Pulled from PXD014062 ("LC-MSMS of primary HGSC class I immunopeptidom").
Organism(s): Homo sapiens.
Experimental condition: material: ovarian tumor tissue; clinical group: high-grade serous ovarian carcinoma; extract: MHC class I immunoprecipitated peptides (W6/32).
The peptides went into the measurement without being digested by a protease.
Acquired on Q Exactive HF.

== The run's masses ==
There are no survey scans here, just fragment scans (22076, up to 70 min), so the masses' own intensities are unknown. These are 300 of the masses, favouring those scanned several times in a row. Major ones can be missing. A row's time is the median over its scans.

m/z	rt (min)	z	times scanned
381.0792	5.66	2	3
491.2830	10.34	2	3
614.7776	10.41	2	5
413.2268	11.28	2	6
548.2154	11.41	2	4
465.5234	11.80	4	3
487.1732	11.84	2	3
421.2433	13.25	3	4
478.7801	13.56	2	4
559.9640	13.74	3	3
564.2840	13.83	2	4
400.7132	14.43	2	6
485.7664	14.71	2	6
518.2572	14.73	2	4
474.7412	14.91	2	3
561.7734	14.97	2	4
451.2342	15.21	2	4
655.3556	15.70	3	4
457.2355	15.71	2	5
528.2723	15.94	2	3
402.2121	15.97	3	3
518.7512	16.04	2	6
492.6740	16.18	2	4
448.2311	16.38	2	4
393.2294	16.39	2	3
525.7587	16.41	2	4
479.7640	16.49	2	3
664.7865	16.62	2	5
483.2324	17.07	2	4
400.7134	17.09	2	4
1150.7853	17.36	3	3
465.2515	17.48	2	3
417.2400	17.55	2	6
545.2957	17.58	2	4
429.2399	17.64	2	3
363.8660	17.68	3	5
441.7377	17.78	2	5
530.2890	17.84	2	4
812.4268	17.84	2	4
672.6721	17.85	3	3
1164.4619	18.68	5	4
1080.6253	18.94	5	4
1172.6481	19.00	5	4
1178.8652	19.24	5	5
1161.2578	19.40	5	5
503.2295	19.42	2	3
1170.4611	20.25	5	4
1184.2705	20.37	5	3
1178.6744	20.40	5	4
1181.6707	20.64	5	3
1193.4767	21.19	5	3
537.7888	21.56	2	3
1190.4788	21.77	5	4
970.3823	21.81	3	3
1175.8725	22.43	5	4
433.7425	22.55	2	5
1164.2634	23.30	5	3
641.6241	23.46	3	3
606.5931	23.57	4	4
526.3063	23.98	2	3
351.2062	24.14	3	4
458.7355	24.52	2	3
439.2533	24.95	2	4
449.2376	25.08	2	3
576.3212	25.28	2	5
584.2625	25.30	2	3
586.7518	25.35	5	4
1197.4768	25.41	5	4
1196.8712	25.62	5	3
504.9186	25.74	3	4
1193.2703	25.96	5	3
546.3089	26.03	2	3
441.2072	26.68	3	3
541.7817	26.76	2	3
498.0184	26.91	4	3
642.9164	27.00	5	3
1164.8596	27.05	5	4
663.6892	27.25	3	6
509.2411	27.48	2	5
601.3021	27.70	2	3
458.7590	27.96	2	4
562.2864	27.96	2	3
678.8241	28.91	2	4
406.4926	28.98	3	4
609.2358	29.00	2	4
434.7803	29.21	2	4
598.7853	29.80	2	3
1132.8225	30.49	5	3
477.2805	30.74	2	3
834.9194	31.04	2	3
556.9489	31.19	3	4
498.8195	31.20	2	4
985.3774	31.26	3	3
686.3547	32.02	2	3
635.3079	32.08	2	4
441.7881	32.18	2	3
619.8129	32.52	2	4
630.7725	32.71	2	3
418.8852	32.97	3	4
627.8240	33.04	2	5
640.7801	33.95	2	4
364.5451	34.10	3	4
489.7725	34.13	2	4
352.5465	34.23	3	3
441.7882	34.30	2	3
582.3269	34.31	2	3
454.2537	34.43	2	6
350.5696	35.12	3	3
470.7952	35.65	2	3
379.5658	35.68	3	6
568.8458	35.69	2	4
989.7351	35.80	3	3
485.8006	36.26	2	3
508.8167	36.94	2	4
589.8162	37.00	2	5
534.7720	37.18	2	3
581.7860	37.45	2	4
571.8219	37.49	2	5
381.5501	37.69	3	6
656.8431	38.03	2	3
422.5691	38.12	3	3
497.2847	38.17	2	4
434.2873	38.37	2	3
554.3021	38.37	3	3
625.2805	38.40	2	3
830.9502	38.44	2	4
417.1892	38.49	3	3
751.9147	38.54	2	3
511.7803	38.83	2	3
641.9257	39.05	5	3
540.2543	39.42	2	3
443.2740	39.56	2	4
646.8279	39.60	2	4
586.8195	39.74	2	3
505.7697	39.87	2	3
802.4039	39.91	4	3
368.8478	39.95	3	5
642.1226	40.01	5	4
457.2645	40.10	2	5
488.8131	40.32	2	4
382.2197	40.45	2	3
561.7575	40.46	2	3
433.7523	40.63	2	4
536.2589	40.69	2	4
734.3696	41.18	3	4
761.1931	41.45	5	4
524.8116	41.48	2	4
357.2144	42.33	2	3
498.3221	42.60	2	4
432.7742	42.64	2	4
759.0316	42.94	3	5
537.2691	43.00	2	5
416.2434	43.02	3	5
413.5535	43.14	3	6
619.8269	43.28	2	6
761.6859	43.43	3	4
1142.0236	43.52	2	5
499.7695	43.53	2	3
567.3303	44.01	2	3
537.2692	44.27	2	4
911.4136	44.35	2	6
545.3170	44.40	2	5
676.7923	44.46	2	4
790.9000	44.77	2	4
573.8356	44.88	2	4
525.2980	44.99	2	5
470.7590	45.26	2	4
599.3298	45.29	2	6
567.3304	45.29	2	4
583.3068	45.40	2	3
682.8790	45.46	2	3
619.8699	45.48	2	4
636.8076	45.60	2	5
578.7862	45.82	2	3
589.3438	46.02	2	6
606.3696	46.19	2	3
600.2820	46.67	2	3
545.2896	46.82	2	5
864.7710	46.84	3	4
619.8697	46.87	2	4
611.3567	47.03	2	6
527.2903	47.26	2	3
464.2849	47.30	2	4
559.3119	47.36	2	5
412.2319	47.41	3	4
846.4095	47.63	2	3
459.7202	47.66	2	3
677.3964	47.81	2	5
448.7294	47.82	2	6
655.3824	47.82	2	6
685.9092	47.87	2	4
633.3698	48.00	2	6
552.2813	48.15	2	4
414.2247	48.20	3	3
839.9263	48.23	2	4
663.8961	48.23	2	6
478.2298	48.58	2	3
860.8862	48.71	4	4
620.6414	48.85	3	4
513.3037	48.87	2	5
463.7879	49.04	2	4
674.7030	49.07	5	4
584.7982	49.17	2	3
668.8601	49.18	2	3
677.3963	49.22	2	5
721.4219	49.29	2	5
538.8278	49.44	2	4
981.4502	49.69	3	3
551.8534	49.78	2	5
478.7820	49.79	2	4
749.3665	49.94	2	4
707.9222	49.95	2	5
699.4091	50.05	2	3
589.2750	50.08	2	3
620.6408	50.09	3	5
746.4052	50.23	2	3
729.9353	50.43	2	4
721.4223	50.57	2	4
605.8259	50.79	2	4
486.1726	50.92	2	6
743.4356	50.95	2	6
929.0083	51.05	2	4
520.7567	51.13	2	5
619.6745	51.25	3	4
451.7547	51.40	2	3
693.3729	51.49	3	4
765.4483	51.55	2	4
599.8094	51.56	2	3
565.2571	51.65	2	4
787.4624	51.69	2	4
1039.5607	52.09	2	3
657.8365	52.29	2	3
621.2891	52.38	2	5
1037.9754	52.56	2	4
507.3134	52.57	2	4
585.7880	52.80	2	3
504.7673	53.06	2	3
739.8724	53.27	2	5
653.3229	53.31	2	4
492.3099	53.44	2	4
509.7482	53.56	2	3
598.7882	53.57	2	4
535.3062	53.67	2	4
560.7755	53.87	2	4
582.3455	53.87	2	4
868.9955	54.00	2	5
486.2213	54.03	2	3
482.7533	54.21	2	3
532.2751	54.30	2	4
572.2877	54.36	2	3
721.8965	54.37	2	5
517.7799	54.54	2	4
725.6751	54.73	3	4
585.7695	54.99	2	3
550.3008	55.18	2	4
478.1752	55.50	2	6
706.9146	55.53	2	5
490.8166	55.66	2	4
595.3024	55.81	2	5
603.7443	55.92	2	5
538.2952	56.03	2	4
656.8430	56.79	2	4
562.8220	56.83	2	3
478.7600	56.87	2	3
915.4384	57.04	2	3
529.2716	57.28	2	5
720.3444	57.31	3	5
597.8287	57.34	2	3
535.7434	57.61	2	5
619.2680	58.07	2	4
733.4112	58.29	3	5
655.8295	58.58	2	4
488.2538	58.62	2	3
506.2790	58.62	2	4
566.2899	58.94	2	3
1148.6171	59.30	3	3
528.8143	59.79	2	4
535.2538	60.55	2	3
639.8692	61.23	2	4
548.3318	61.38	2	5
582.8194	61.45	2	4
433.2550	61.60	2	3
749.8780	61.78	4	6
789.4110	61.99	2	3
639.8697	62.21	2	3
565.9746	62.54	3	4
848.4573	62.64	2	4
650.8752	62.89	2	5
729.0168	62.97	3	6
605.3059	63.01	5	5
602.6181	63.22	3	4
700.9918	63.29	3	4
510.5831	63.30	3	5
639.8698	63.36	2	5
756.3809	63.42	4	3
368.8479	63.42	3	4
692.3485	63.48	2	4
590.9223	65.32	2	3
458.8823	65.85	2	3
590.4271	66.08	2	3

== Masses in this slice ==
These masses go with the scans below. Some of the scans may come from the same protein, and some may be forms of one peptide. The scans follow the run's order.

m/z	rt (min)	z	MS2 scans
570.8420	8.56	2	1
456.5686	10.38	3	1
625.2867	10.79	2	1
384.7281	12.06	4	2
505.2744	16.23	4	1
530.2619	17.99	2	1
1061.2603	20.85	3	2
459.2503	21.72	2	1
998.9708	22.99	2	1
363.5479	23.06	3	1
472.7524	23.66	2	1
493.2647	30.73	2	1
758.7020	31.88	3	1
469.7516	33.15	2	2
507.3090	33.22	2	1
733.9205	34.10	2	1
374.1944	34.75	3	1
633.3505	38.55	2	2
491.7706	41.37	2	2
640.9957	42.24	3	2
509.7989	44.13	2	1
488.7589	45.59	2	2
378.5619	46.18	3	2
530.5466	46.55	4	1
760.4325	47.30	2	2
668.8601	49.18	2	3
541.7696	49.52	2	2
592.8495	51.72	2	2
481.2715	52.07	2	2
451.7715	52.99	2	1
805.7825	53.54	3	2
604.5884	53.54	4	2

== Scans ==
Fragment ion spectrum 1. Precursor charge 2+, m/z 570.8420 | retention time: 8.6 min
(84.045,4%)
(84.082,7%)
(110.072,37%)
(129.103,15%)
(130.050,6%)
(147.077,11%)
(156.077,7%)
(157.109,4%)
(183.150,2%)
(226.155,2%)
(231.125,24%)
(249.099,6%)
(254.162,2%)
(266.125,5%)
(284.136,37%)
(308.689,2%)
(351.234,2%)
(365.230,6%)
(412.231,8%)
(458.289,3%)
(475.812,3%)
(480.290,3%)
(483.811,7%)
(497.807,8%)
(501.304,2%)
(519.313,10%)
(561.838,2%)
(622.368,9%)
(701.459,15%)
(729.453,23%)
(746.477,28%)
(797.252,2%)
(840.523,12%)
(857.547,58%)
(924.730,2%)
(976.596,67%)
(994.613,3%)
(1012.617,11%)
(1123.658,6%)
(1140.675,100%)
What each peak is: 84.045 is imm Q-17; 84.082 is imm K-17; 110.072 is imm H; 130.050 is y1-17; 147.077 is y1; 226.155 is int. PK; 254.162 is b2; 266.125 is y2-18; 284.136 is y2; 308.689 is b5^2; 365.230 is b6^2; 412.231 is y3; 497.807 is b8^2; 501.304 is b4-18; 519.313 is b4; 561.838 is p-18^2; 622.368 is y5; 701.459 is a6; 729.453 is b6; 840.523 is b7-17; 857.547 is b7; 976.596 is b8-18; 994.613 is b8; 1140.675 is p
Rank 1: RPKHPIKHQ (secure, 99%)

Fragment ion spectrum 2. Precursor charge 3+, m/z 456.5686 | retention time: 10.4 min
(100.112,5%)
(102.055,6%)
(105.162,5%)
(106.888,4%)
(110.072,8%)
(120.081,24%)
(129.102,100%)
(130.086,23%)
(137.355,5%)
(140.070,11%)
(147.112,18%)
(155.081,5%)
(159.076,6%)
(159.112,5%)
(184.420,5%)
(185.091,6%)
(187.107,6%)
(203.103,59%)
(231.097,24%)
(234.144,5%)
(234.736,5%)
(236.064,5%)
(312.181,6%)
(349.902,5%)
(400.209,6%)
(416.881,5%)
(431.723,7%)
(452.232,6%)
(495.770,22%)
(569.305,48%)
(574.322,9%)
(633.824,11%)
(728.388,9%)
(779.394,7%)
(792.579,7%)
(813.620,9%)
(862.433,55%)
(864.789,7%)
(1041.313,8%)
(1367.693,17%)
What each peak is: 102.055 is imm E; 120.081 is imm F; 129.102 is y1-18; 130.086 is y1-17; 147.112 is y1; 203.103 is a2; 231.097 is b2; 431.723 is y7^2; 495.770 is y8^2; 569.305 is y9^2; 633.824 is y10^2; 862.433 is y7; 1367.693 is p
Rank 1: TEFKNTRTNEK (secure, 99%)

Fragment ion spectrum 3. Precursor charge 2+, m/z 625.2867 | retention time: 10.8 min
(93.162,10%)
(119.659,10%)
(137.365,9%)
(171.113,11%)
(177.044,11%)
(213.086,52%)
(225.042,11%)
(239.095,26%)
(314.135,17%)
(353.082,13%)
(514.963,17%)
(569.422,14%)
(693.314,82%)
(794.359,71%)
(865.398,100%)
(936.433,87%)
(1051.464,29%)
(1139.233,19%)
What each peak is: 171.113 is a2; 213.086 is int. PD; 314.135 is b3; 693.314 is y6; 794.359 is y7; 865.398 is y8; 936.433 is y9; 1051.464 is y10
Rank 1: TPDAATTSRSDQ (probable, 90%)

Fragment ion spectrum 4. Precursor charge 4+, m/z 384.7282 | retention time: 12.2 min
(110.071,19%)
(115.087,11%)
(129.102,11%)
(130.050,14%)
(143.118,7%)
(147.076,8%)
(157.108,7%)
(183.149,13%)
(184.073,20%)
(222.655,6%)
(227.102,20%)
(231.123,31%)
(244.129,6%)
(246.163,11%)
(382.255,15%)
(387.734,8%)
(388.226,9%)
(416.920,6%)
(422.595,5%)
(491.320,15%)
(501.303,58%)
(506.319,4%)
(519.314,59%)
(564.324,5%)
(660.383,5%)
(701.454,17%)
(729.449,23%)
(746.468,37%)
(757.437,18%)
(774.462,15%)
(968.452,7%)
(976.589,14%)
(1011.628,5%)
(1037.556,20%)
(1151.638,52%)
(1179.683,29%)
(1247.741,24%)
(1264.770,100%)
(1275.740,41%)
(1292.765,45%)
Relative to scan 1, the neutral mass is about 395.21 Da heavier. Shared peaks include scan 1's b4, b6 and y1.
What each peak is: 110.071 is imm H; 130.050 is y1-17; 147.076 is y1; 227.102 is y2-17; 244.129 is y2; 382.255 is b3; 491.320 is a4; 501.303 is b4-18; 519.314 is b4; 701.454 is a6; 729.449 is b6; 976.589 is b8-18; 1179.683 is b10; 1264.770 is a11; 1275.740 is b11-17; 1292.765 is b11
Rank 1: RPKHPIKHQGLPQ (secure, 99%)

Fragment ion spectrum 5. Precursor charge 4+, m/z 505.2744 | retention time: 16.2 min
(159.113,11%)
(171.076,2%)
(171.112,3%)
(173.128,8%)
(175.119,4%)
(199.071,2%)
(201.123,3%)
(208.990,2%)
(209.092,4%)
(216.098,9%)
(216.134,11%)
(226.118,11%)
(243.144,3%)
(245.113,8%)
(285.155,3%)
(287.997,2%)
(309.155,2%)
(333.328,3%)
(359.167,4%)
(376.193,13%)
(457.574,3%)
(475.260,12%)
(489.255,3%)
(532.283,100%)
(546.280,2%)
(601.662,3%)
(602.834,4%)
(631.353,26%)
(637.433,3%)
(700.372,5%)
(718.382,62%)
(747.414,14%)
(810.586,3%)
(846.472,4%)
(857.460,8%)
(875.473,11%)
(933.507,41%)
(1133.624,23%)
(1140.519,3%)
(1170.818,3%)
What each peak is: 173.128 is int. SL-28; 175.119 is y1; 199.071 is b2-17; 201.123 is int. SL; 216.098 is b2; 216.134 is int. SK; 243.144 is int. NK; 285.155 is b5-17^2; 359.167 is y3-17; 376.193 is y3; 475.260 is y4; 532.283 is y5; 601.662 is y17^3; 602.834 is y12^2; 631.353 is y6; 700.372 is b6; 718.382 is y7; 846.472 is y8; 933.507 is y9; 1133.624 is y11
Rank 1: TNKNKNNASLSKSVGVSNR (secure, 99%)

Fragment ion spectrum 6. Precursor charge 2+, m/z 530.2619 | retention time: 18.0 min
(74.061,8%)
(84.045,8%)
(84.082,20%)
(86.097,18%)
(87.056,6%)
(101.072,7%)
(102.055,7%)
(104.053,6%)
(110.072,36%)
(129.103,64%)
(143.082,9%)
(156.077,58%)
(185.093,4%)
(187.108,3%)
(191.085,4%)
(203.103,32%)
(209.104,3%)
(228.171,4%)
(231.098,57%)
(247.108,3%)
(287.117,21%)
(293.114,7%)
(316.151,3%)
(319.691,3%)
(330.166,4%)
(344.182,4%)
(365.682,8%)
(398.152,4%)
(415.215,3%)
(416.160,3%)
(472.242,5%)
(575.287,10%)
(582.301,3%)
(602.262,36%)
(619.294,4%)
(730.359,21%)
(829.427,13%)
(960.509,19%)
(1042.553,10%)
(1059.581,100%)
What each peak is: 74.061 is a1; 84.045 is imm E-18; 84.082 is imm K-17; 102.055 is imm E; 104.053 is imm M; 110.072 is imm H; 156.077 is y1; 187.108 is int. SV; 203.103 is a2; 228.171 is int. VK; 231.098 is b2; 287.117 is y2; 316.151 is int. SVE; 330.166 is b3; 365.682 is y6^2; 398.152 is y3-18; 415.215 is y7^2; 416.160 is y3; 602.262 is y5; 730.359 is y6; 829.427 is y7
Rank 1: TEVKSVEMH (secure, 99%)

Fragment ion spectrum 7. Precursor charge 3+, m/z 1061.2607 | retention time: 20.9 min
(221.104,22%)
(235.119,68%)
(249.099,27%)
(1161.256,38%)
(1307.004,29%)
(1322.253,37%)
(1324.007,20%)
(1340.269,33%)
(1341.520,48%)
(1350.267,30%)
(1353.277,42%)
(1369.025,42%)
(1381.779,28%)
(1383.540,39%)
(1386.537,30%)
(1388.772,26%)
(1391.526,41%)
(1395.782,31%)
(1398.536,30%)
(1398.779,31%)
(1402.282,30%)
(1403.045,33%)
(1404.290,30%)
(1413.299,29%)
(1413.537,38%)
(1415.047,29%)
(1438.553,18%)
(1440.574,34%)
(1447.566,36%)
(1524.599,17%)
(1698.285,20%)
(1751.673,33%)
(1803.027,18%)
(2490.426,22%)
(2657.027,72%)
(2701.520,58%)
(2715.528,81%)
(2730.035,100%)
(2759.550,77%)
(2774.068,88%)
What each peak is: no assignments
Rank 1: unknown

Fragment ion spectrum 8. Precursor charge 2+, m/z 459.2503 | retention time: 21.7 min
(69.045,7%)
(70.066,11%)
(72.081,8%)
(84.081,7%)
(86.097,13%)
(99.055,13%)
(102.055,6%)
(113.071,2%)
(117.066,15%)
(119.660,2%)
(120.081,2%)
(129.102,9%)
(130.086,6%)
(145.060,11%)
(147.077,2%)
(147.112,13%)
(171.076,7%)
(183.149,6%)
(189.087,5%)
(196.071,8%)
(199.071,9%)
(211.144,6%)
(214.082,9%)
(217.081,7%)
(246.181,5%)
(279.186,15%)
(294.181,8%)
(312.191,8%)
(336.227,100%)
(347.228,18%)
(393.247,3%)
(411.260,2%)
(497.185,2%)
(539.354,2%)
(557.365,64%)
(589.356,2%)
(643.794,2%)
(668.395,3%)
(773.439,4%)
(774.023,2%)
What each peak is: 70.066 is imm P; 72.081 is imm V; 84.081 is imm K-17; 86.097 is imm L/I; 102.055 is imm E; 117.066 is a2; 129.102 is y1-18; 130.086 is y1-17; 145.060 is b2; 147.112 is y1; 183.149 is int. PI-28; 189.087 is int. SE-28; 199.071 is int. SE-18; 211.144 is int. PI; 214.082 is b3-18; 217.081 is int. SE; 246.181 is y2; 279.186 is y5^2; 294.181 is int. PIT-18; 312.191 is int. PIT; 347.228 is y3; 411.260 is int. PITV; 539.354 is y5-18; 557.365 is y5; 668.395 is y6-18; 773.439 is y7
Rank 1: GSSEPITVK (secure, 99%)

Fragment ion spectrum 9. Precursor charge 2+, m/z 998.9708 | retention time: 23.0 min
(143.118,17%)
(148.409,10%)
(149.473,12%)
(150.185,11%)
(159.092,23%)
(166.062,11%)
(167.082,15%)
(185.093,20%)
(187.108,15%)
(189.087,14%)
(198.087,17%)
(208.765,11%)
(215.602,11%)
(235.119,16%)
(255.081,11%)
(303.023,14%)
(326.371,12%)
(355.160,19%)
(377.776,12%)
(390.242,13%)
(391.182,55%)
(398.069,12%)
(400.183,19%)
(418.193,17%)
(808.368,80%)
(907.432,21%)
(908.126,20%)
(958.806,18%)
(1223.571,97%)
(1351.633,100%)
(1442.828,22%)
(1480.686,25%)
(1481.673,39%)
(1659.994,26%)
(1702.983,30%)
What each peak is: 185.093 is b2-18; 187.108 is int. SV; 189.087 is y2-18; 391.182 is y4; 400.183 is b4-18; 418.193 is b4; 808.368 is y8; 907.432 is y9; 1223.571 is y13; 1351.633 is y15; 1480.686 is y16
Rank 1: TTQSVEGATGSAVKSDSPSTS (probable, 90%)

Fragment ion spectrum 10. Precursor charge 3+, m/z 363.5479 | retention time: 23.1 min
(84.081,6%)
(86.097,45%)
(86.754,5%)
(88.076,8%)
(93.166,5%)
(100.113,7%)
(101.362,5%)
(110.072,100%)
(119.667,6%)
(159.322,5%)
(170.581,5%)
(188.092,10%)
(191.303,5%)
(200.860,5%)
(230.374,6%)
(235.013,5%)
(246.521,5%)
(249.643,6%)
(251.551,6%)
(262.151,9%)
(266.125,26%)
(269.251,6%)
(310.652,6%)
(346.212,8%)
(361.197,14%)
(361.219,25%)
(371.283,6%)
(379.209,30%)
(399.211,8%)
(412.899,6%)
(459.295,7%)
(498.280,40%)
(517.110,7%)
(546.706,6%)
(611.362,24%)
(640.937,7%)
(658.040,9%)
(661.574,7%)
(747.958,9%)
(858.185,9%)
What each peak is: 86.097 is imm L/I; 110.072 is imm H; 249.643 is y4^2; 266.125 is b2; 361.197 is b3-18; 361.219 is y3; 379.209 is b3; 498.280 is y4; 611.362 is y5
Rank 1: HQLVLHSRV (probable, 90%)

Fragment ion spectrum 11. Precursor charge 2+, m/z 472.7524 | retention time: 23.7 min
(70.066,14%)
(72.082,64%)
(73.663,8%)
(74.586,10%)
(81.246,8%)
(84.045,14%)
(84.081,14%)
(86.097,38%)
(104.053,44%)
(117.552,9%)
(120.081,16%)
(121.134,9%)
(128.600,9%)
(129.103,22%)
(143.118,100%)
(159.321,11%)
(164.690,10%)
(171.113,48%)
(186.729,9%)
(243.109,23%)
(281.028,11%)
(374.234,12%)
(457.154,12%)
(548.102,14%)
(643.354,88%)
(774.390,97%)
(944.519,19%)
What each peak is: no assignments
Rank 1: unassigned

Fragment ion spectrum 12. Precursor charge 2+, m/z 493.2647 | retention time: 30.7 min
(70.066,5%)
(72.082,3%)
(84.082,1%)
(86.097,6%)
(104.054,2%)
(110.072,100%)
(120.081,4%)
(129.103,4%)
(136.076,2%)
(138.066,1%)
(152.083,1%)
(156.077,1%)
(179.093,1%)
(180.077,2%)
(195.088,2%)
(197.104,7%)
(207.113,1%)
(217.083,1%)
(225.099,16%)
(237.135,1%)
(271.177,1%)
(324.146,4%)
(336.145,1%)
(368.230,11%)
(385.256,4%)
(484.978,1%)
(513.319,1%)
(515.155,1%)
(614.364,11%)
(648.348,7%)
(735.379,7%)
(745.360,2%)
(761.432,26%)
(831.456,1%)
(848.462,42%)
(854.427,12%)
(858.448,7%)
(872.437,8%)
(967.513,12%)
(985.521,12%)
What each peak is: 70.066 is imm P; 86.097 is imm L/I; 110.072 is imm H; 120.081 is imm F; 197.104 is a2; 225.099 is b2; 271.177 is y2-17; 368.230 is y3-17; 385.256 is y3; 513.319 is y4; 614.364 is y5; 761.432 is y6; 848.462 is y7; 854.427 is b7; 985.521 is p
Rank 1: HSFTQPRL (secure, 99%)

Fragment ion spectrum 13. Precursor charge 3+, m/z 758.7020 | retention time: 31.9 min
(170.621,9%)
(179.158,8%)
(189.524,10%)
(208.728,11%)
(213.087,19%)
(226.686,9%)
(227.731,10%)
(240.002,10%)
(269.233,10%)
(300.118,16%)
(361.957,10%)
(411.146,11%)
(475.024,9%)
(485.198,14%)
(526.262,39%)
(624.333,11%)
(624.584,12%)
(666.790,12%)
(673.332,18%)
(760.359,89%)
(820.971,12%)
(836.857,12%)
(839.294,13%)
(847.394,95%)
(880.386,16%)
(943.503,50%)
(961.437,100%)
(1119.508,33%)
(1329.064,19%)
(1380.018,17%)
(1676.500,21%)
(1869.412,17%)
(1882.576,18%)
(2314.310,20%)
What each peak is: 170.621 is b3-18^2; 213.087 is int. PD; 300.118 is int. PDS; 485.198 is int. PDSAN; 526.262 is y4; 673.332 is y5; 760.359 is y6; 847.394 is y7; 943.503 is b8; 961.437 is y8; 1119.508 is y10
Rank 1: TKKLDVEEPDSANSSFYSTR (probable, 90%)

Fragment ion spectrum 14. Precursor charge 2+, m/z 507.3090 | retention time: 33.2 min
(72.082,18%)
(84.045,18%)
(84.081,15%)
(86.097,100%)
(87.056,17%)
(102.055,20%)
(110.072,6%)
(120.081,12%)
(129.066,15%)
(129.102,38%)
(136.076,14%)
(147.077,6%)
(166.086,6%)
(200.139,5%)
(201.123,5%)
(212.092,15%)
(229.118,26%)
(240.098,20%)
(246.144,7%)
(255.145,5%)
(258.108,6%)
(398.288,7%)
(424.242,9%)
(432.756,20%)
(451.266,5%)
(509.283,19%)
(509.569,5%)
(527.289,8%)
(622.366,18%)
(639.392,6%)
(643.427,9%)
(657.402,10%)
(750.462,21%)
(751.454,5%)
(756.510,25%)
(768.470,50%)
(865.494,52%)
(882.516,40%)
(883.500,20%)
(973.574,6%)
What each peak is: 84.045 is imm E-18; 84.081 is imm K-17; 86.097 is imm L/I; 87.056 is imm N; 102.055 is a1; 229.118 is y2-17; 240.098 is b2-18; 246.144 is y2; 255.145 is b4-18^2; 258.108 is b2; 398.288 is int. RLK; 432.756 is b7-18^2; 509.283 is b4-18; 527.289 is b4; 622.366 is b5-18; 643.427 is y5; 750.462 is b6-18; 751.454 is b6-17; 756.510 is y6; 768.470 is b6; 865.494 is b7-17; 882.516 is b7
Rank 1: EQIRLKNI (secure, 99%)

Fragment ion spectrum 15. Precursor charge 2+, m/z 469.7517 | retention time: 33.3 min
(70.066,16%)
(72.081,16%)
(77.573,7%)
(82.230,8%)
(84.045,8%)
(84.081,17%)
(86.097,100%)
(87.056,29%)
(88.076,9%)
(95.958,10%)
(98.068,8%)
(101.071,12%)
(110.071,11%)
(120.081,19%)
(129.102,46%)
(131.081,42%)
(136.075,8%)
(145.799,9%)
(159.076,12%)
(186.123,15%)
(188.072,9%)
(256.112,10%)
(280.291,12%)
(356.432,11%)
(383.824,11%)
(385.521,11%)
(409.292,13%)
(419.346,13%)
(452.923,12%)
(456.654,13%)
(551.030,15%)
What each peak is: no assignments
Rank 1: unknown

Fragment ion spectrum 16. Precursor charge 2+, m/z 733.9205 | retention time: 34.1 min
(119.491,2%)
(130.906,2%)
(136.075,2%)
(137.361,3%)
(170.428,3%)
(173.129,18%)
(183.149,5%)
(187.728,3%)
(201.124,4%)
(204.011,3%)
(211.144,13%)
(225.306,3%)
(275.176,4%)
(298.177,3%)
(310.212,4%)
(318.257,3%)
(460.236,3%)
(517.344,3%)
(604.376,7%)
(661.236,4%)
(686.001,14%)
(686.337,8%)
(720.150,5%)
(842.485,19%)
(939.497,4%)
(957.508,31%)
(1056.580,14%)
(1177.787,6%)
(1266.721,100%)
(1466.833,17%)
What each peak is: 173.129 is a2; 183.149 is int. LP-28; 201.124 is b2; 211.144 is int. LP; 298.177 is b3; 310.212 is int. PLV; 517.344 is y4; 604.376 is y5; 842.485 is y7; 939.497 is y8-18; 957.508 is y8; 1056.580 is y9; 1266.721 is y11; 1466.833 is p
Rank 1: SLPLVDTHSKRTL (secure, 99%)

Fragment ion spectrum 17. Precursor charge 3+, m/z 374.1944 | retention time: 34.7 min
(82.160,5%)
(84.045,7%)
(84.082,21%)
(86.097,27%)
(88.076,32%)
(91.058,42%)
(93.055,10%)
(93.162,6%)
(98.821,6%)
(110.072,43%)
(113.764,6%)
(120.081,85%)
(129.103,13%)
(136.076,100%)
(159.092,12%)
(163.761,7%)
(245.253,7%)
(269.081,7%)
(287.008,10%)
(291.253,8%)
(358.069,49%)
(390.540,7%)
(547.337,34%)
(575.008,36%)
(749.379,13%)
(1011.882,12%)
What each peak is: no assignments
Rank 1: no reliable match

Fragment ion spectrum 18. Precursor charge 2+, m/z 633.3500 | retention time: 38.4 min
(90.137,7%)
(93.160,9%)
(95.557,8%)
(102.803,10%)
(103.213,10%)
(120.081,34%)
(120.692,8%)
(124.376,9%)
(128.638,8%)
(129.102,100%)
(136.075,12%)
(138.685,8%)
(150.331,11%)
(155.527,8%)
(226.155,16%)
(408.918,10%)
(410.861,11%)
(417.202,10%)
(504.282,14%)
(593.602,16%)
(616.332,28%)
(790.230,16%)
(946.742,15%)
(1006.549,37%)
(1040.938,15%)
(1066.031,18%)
What each peak is: no assignments
Rank 1: no peptide assigned

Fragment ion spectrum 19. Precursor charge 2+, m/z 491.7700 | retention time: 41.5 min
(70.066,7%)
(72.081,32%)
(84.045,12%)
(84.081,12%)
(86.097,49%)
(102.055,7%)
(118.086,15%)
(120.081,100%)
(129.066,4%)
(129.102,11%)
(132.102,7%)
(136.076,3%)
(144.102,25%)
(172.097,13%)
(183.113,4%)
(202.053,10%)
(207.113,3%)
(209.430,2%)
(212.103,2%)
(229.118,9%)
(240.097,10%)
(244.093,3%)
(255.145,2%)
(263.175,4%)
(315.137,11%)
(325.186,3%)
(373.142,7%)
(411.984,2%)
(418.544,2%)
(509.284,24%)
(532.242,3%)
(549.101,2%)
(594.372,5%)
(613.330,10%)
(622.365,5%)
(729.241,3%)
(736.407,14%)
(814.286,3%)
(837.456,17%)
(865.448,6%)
What each peak is: 72.081 is imm V; 84.045 is a1; 86.097 is imm L/I; 102.055 is imm E; 118.086 is y1; 212.103 is a2; 229.118 is y2-18; 240.097 is b2; 244.093 is int. NE; 255.145 is b4^2; 325.186 is a3; 509.284 is b4; 594.372 is a5; 613.330 is y5-17; 622.365 is b5; 736.407 is b6; 837.456 is a7; 865.448 is b7
Rank 1: [Gln->pyro-Glu]-QQIRINEV (probable, 85%)

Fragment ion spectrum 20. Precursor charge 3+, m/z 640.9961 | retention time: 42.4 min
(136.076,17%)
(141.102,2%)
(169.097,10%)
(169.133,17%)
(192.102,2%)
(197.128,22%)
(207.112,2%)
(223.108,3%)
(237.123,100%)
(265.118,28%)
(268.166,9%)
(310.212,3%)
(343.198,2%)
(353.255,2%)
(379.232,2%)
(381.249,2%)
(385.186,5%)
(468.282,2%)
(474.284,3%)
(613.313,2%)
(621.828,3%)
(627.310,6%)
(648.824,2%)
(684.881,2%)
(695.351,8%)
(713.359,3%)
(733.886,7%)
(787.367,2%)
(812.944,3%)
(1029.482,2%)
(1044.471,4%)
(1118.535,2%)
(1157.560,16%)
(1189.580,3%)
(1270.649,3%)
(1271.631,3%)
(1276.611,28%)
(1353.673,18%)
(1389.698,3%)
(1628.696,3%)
What each peak is: 136.076 is imm Y; 141.102 is int. AP-28; 169.097 is int. AP; 169.133 is int. PV-28; 197.128 is int. PV; 237.123 is a2; 265.118 is b2; 268.166 is int. APV; 310.212 is int. PVI; 343.198 is y3-18; 381.249 is int. APVI; 468.282 is int. PVISA; 627.310 is y5; 695.351 is y12^2; 1118.535 is y9; 1189.580 is y10; 1276.611 is y11; 1389.698 is y12
Rank 1: TYAPVISAEKAYHEQLT (probable, 90%)

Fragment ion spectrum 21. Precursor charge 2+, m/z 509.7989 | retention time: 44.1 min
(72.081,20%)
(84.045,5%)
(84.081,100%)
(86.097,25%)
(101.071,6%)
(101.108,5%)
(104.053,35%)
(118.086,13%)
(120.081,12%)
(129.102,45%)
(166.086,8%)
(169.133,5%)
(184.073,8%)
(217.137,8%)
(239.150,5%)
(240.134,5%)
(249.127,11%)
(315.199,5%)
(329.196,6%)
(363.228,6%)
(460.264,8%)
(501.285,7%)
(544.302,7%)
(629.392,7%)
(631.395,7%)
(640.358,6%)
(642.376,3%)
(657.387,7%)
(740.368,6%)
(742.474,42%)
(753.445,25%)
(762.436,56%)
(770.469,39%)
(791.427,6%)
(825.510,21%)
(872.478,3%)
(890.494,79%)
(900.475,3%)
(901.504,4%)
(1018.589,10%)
What each peak is: 72.081 is imm V; 84.045 is imm Q-17; 84.081 is imm K-17; 86.097 is imm L/I; 101.071 is imm Q; 101.108 is a1; 104.053 is imm M; 118.086 is y1; 239.150 is b2-18; 240.134 is b2-17; 249.127 is y2; 329.196 is b5^2; 501.285 is p-17^2; 544.302 is b4; 629.392 is a5; 631.395 is y5; 640.358 is b5-17; 657.387 is b5; 742.474 is a6; 753.445 is b6-17; 762.436 is y6; 770.469 is b6; 890.494 is y7; 901.504 is b7; 1018.589 is p
Rank 1: KQMRILMV (secure, 99%)

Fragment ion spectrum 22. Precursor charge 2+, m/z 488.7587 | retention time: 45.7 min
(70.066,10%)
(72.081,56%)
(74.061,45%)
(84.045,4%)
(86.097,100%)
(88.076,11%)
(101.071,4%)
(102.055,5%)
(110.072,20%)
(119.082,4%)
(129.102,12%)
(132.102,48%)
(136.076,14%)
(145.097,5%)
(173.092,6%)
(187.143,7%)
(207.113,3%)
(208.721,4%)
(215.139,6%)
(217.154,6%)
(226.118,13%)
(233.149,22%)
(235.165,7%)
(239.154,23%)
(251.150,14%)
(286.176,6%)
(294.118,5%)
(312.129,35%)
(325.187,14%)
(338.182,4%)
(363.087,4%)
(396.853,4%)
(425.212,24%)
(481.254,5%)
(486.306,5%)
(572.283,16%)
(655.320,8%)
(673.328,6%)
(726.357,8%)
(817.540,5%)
What each peak is: 74.061 is imm T; 86.097 is imm L/I; 110.072 is imm H; 132.102 is y1; 145.097 is int. TA-28; 173.092 is int. TA; 215.139 is y2-18; 233.149 is y2; 251.150 is int. HL; 286.176 is y3-18; 294.118 is b3-18; 312.129 is b3; 338.182 is int. SHL; 425.212 is b4; 572.283 is b5; 655.320 is b6-18; 673.328 is b6; 726.357 is b7-18
Rank 1: SSHLFTATI (secure, 98%)

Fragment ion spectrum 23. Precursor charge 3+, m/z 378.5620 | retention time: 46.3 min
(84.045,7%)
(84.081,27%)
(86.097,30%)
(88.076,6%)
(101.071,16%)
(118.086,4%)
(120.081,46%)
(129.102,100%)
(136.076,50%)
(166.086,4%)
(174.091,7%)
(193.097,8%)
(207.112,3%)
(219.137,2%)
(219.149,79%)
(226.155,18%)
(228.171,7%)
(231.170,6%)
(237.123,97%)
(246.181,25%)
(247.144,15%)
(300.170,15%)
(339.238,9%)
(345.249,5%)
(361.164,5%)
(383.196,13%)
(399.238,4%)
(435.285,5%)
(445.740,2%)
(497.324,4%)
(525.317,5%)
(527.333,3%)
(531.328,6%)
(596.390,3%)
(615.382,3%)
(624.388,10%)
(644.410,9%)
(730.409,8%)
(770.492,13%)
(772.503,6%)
What each peak is: 84.081 is imm K-17; 86.097 is imm L/I; 118.086 is y1; 136.076 is imm Y; 228.171 is y2-18; 237.123 is a2; 246.181 is y2; 339.238 is int. PKI; 345.249 is y3; 399.238 is int. IWV; 435.285 is y7^2; 525.317 is int. PKIW; 527.333 is int. KIWV; 531.328 is y4; 624.388 is int. PKIWV; 644.410 is y5; 772.503 is y6
Rank 1: TYPKIWVKV (secure, 99%)

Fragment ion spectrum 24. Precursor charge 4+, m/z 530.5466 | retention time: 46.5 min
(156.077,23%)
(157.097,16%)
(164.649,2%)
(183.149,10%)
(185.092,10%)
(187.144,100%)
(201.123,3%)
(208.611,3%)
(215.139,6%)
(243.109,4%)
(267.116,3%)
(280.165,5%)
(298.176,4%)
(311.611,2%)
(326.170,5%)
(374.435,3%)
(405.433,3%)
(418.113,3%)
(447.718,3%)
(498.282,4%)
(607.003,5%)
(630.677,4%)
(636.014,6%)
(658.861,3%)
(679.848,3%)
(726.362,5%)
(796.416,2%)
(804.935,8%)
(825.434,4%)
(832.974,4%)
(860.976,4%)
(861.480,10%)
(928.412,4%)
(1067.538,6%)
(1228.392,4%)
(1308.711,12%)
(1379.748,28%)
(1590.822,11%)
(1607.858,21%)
What each peak is: 156.077 is y1; 157.097 is int. SP-28; 185.092 is int. SP; 187.144 is a2; 201.123 is int. IS; 215.139 is b2; 243.109 is y2; 280.165 is int. ISP-18; 298.176 is int. ISP; 326.170 is int. PLD; 498.282 is y13^3; 726.362 is y6; 825.434 is y7; 860.976 is y15^2; 1067.538 is y9; 1308.711 is y11; 1379.748 is y12; 1590.822 is y14-17; 1607.858 is y14
Rank 1: TISPLDLAKLNQVARQQSH (secure, 99%)

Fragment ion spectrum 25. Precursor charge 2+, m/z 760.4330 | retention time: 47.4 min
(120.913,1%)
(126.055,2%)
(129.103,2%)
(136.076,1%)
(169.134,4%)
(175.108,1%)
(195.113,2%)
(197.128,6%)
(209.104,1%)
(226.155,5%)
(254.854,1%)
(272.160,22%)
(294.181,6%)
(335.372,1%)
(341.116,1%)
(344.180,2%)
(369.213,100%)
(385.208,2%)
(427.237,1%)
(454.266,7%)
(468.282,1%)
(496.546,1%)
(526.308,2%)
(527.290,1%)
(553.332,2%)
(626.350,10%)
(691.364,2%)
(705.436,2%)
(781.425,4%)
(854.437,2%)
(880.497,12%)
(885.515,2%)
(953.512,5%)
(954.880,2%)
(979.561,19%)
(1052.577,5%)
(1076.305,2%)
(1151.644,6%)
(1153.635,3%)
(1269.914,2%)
What each peak is: 169.134 is int. VP-28; 175.108 is y2; 195.113 is int. PP; 197.128 is int. VP; 226.155 is int. PK; 272.160 is y3; 294.181 is int. VPP; 369.213 is y4; 427.237 is int. VPMV; 454.266 is int. PKEV; 468.282 is y5; 526.308 is int. PMVVV; 626.350 is b6; 854.437 is b8; 953.512 is b9; 1052.577 is b10; 1151.644 is b11
Rank 1: TAPKEVPMVVVPPVG (secure, 99%)

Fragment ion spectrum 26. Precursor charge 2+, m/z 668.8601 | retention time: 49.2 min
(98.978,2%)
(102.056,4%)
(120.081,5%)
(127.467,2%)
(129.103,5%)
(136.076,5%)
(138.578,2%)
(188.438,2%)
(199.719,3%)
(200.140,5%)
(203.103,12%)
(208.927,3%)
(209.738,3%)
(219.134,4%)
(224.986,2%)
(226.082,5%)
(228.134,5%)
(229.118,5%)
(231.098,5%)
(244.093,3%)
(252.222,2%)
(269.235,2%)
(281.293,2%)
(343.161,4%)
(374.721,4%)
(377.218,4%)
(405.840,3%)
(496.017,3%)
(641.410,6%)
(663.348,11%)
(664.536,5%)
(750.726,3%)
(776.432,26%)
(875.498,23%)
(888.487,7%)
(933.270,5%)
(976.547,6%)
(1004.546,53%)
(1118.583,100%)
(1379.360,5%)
What each peak is: 102.056 is imm E; 136.076 is imm Y; 200.140 is int. NL-28; 203.103 is a2; 219.134 is y2; 226.082 is int. EN-18; 228.134 is int. NL; 229.118 is int. VE; 231.098 is b2; 244.093 is int. EN; 343.161 is int. VEN; 663.348 is b5; 776.432 is b6; 875.498 is b7; 976.547 is a8; 1004.546 is b8; 1118.583 is b9
Rank 1: TEYRLIVENLS (secure, 99%)

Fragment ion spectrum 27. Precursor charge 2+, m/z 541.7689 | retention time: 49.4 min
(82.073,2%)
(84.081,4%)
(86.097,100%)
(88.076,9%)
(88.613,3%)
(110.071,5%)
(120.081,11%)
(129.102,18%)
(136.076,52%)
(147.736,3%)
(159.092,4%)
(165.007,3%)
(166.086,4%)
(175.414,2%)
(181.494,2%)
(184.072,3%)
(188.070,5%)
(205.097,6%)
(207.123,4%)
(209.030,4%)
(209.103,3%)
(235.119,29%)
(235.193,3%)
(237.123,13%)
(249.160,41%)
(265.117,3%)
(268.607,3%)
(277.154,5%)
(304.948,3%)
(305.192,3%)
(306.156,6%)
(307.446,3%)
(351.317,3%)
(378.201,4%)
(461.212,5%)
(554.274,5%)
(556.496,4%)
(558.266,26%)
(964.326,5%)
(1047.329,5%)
What each peak is: 86.097 is imm L/I; 110.071 is imm H; 120.081 is imm F; 136.076 is imm Y; 166.086 is y1; 207.123 is int. PH-28; 235.119 is int. PH; 237.123 is y2; 249.160 is a2; 265.117 is int. YT; 277.154 is b2; 378.201 is b3; 461.212 is y4; 558.266 is y5
Rank 1: IYTFPHSAF (probable, 95%) / IYTFPHASF (outside chance, 5%)

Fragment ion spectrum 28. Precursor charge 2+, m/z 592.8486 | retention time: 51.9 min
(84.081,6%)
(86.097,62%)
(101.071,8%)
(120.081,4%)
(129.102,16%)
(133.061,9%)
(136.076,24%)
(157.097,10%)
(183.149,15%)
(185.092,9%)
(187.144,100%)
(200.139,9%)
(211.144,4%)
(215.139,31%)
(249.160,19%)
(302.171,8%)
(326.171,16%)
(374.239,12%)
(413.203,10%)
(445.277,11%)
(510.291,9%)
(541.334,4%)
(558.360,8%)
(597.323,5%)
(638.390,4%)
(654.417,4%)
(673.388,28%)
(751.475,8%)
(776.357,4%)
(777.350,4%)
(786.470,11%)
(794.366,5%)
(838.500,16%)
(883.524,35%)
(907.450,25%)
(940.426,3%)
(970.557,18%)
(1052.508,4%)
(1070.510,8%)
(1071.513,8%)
Compared with scan 24, this peptide measures about 934.47 Da lighter. Shared peaks include scan 24's b2. Shifted by that mass: scan 24's y9 to 133.061 (y1 here), y11 to 374.239 (y3 here), y12 to 445.277 (y4 here), y14 to 673.388 (y6 here).
What each peak is: 84.081 is imm K-17; 86.097 is imm L/I; 133.061 is y1; 157.097 is int. SP-28; 183.149 is int. PL-28; 185.092 is int. SP; 187.144 is a2; 200.139 is int. AK; 211.144 is int. PL; 215.139 is b2; 302.171 is b3; 326.171 is int. PLD; 374.239 is y3; 413.203 is int. SPLD; 445.277 is y4; 510.291 is int. PLDLA; 541.334 is y5-17; 558.360 is y5; 638.390 is int. PLDLAK; 673.388 is y6; 786.470 is y7; 883.524 is y8; 970.557 is y9
Rank 1: TISPLDLAKLN (secure, 99%)

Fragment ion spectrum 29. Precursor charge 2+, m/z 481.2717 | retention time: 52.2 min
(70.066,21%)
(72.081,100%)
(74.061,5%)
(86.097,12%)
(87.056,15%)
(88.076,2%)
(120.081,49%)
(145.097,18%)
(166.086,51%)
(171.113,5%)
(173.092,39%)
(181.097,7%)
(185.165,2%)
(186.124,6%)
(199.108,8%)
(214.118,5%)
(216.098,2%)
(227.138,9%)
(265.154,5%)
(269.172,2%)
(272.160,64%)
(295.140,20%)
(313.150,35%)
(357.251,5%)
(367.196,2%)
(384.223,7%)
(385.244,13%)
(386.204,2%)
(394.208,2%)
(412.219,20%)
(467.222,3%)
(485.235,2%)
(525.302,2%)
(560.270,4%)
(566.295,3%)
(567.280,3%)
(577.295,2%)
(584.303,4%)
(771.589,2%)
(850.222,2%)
What each peak is: 70.066 is imm P; 72.081 is imm V; 74.061 is a1; 86.097 is imm L/I; 87.056 is imm N; 120.081 is imm F; 145.097 is a2; 166.086 is y1; 171.113 is int. AV; 173.092 is b2; 181.097 is int. PT-18; 186.124 is int. NV-28; 199.108 is int. PT; 214.118 is int. NV; 216.098 is int. TN; 265.154 is y2; 272.160 is b3; 295.140 is int. PTN-18; 313.150 is int. PTN; 357.251 is a4; 385.244 is b4; 412.219 is int. PTNV; 560.270 is y5-17; 577.295 is y5
Rank 1: TAVIPTNVF (favoured, 80%)

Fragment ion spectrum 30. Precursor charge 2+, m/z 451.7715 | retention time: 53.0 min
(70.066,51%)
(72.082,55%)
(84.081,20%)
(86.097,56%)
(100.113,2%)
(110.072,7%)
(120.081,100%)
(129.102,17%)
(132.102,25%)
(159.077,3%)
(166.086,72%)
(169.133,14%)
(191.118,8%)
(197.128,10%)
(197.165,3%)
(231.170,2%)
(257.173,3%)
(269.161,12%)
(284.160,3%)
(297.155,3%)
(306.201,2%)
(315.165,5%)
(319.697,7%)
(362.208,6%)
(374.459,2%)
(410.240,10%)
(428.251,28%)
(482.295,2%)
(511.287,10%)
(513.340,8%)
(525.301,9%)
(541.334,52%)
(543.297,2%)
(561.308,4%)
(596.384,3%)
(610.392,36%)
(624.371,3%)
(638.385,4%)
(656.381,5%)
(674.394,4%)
What each peak is: 70.066 is imm P; 72.082 is imm V; 84.081 is imm K-17; 86.097 is imm L/I; 120.081 is imm F; 159.077 is a2; 166.086 is y1; 169.133 is int. PV-28; 197.128 is int. PV; 297.155 is b3-18; 315.165 is b3; 319.697 is b6^2; 362.208 is y3; 410.240 is b4-18; 428.251 is b4; 513.340 is a5; 541.334 is b5; 610.392 is a6; 638.385 is b6
Rank 1: GEKILPVF (favoured, 80%)

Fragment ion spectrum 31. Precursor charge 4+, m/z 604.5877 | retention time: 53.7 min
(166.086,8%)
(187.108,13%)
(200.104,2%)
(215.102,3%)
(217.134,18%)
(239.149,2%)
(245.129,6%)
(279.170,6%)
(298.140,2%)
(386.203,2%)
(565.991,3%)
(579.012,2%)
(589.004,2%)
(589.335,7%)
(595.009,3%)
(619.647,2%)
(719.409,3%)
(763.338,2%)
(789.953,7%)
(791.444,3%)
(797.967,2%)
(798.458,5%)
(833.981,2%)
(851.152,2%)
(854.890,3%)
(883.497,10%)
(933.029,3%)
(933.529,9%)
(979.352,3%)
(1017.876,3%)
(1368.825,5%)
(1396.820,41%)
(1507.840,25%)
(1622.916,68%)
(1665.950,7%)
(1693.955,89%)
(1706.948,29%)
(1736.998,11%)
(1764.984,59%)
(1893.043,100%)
What each peak is: 166.086 is y1; 187.108 is b2; 200.104 is int. AQ; 217.134 is int. PF-28; 245.129 is int. PF; 279.170 is y2; 298.140 is int. PEA; 589.004 is b18^3; 1368.825 is a14; 1396.820 is b14; 1622.916 is b16; 1665.950 is a17; 1693.955 is b17; 1736.998 is a18; 1764.984 is b18; 1893.043 is b19
Rank 1: SVPGRKAPPRPGPVPEAAQPFLF (probable, 90%)

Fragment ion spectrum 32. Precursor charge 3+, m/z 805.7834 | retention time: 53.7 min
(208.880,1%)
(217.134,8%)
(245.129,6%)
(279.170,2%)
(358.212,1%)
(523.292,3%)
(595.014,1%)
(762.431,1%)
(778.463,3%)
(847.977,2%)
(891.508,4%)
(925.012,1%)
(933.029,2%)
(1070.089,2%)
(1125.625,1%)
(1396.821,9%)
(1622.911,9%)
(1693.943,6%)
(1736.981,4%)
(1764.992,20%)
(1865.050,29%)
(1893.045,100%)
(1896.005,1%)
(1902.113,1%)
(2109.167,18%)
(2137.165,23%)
Same neutral mass as scan 31, at another charge and at about the same time. The peaks in common include scan 31's b14, b16, b17, b18, b19 and y2.
What each peak is: 217.134 is int. PF-28; 245.129 is int. PF; 279.170 is y2; 358.212 is int. PFL; 523.292 is y4; 1125.625 is b22^2; 1396.821 is b14; 1622.911 is b16; 1693.943 is b17; 1736.981 is a18; 1764.992 is b18; 1865.050 is a19; 1893.045 is b19; 2109.167 is a21; 2137.165 is b21
Rank 1: SVPGRKAPPRPGPVPEAAQPFLF (probable, 90%)

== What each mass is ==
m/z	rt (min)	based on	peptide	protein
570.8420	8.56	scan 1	RPKHPIKHQ	CSN1S1 of Bos taurus, a contaminant
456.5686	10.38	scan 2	TEFKNTRTNEK	VIM
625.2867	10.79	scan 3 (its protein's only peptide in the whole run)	TPDAATTSRSDQ	YIPF2 (rests on one peptide)
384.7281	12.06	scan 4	RPKHPIKHQGLPQ	CSN1S1 of Bos taurus, a contaminant
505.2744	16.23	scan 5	TNKNKNNASLSKSVGVSNR	GIGYF2
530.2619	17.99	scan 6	TEVKSVEMH	EEF1A1 (or a close relative)
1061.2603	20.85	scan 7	unlabelled	-
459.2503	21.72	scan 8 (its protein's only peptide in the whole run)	GSSEPITVK	ELAVL1 (rests on one peptide)
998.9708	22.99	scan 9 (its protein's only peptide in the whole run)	TTQSVEGATGSAVKSDSPSTS	UBAP2L (rests on one peptide)
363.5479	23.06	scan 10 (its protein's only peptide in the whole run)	HQLVLHSRV	ZNF217 (rests on one peptide)
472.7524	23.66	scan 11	unlabelled	-
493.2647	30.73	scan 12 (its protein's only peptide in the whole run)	HSFTQPRL	DSC2 (or a close relative) (rests on one peptide)
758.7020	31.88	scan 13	TKKLDVEEPDSANSSFYSTR	NUMA1
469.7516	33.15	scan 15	unlabelled	-
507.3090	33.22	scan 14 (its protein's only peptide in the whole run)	EQIRLKNI	SEC63 (rests on one peptide)
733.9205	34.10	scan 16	SLPLVDTHSKRTL	VIM
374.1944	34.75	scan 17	unlabelled	-
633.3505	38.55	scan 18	unlabelled	-
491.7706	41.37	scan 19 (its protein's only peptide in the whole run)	[Gln->pyro-Glu]-QQIRINEV	TWF2 (rests on one peptide)
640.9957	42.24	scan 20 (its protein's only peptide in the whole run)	TYAPVISAEKAYHEQLT	TUBA1C (rests on one peptide)
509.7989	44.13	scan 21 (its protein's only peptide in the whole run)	KQMRILMV	ARF5 (or a close relative) (rests on one peptide)
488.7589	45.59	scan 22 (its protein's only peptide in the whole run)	SSHLFTATI	TJP3 (rests on one peptide)
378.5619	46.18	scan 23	TYPKIWVKV	CFB
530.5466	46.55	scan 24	TISPLDLAKLNQVARQQSH	PCBP1
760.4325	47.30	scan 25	TAPKEVPMVVVPPVG	RRBP1
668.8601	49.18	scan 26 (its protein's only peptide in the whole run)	TEYRLIVENLS	SRSF6 (or a close relative) (rests on one peptide)
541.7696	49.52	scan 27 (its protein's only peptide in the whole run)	IYTFPHSAF	BTN2A3P (rests on one peptide)
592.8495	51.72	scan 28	TISPLDLAKLN	PCBP1
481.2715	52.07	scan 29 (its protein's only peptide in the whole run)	TAVIPTNVF (uncertain)	GFUS, if the peptide is right (rests on one peptide)
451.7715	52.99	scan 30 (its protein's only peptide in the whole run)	GEKILPVF (uncertain)	TMOD3, if the peptide is right (rests on one peptide)
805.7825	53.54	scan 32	SVPGRKAPPRPGPVPEAAQPFLF	MYH14
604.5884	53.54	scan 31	SVPGRKAPPRPGPVPEAAQPFLF	MYH14

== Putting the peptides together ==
- Scans 1 and 4: 2 peptides of Alpha-S1-casein (CSN1S1, P02662, Bos taurus), a common contaminant. These scans cover residues 16-28 of its 214 residues.
- Scans 2 and 16: 2 peptides of Vimentin (VIM, P08670). These scans cover residues 94-104 and 430-442 of its 466 residues.
- Scans 24 and 28: 2 peptides of Poly(rC)-binding protein 1 (PCBP1, Q15365). These scans cover residues 229-247 of its 356 residues.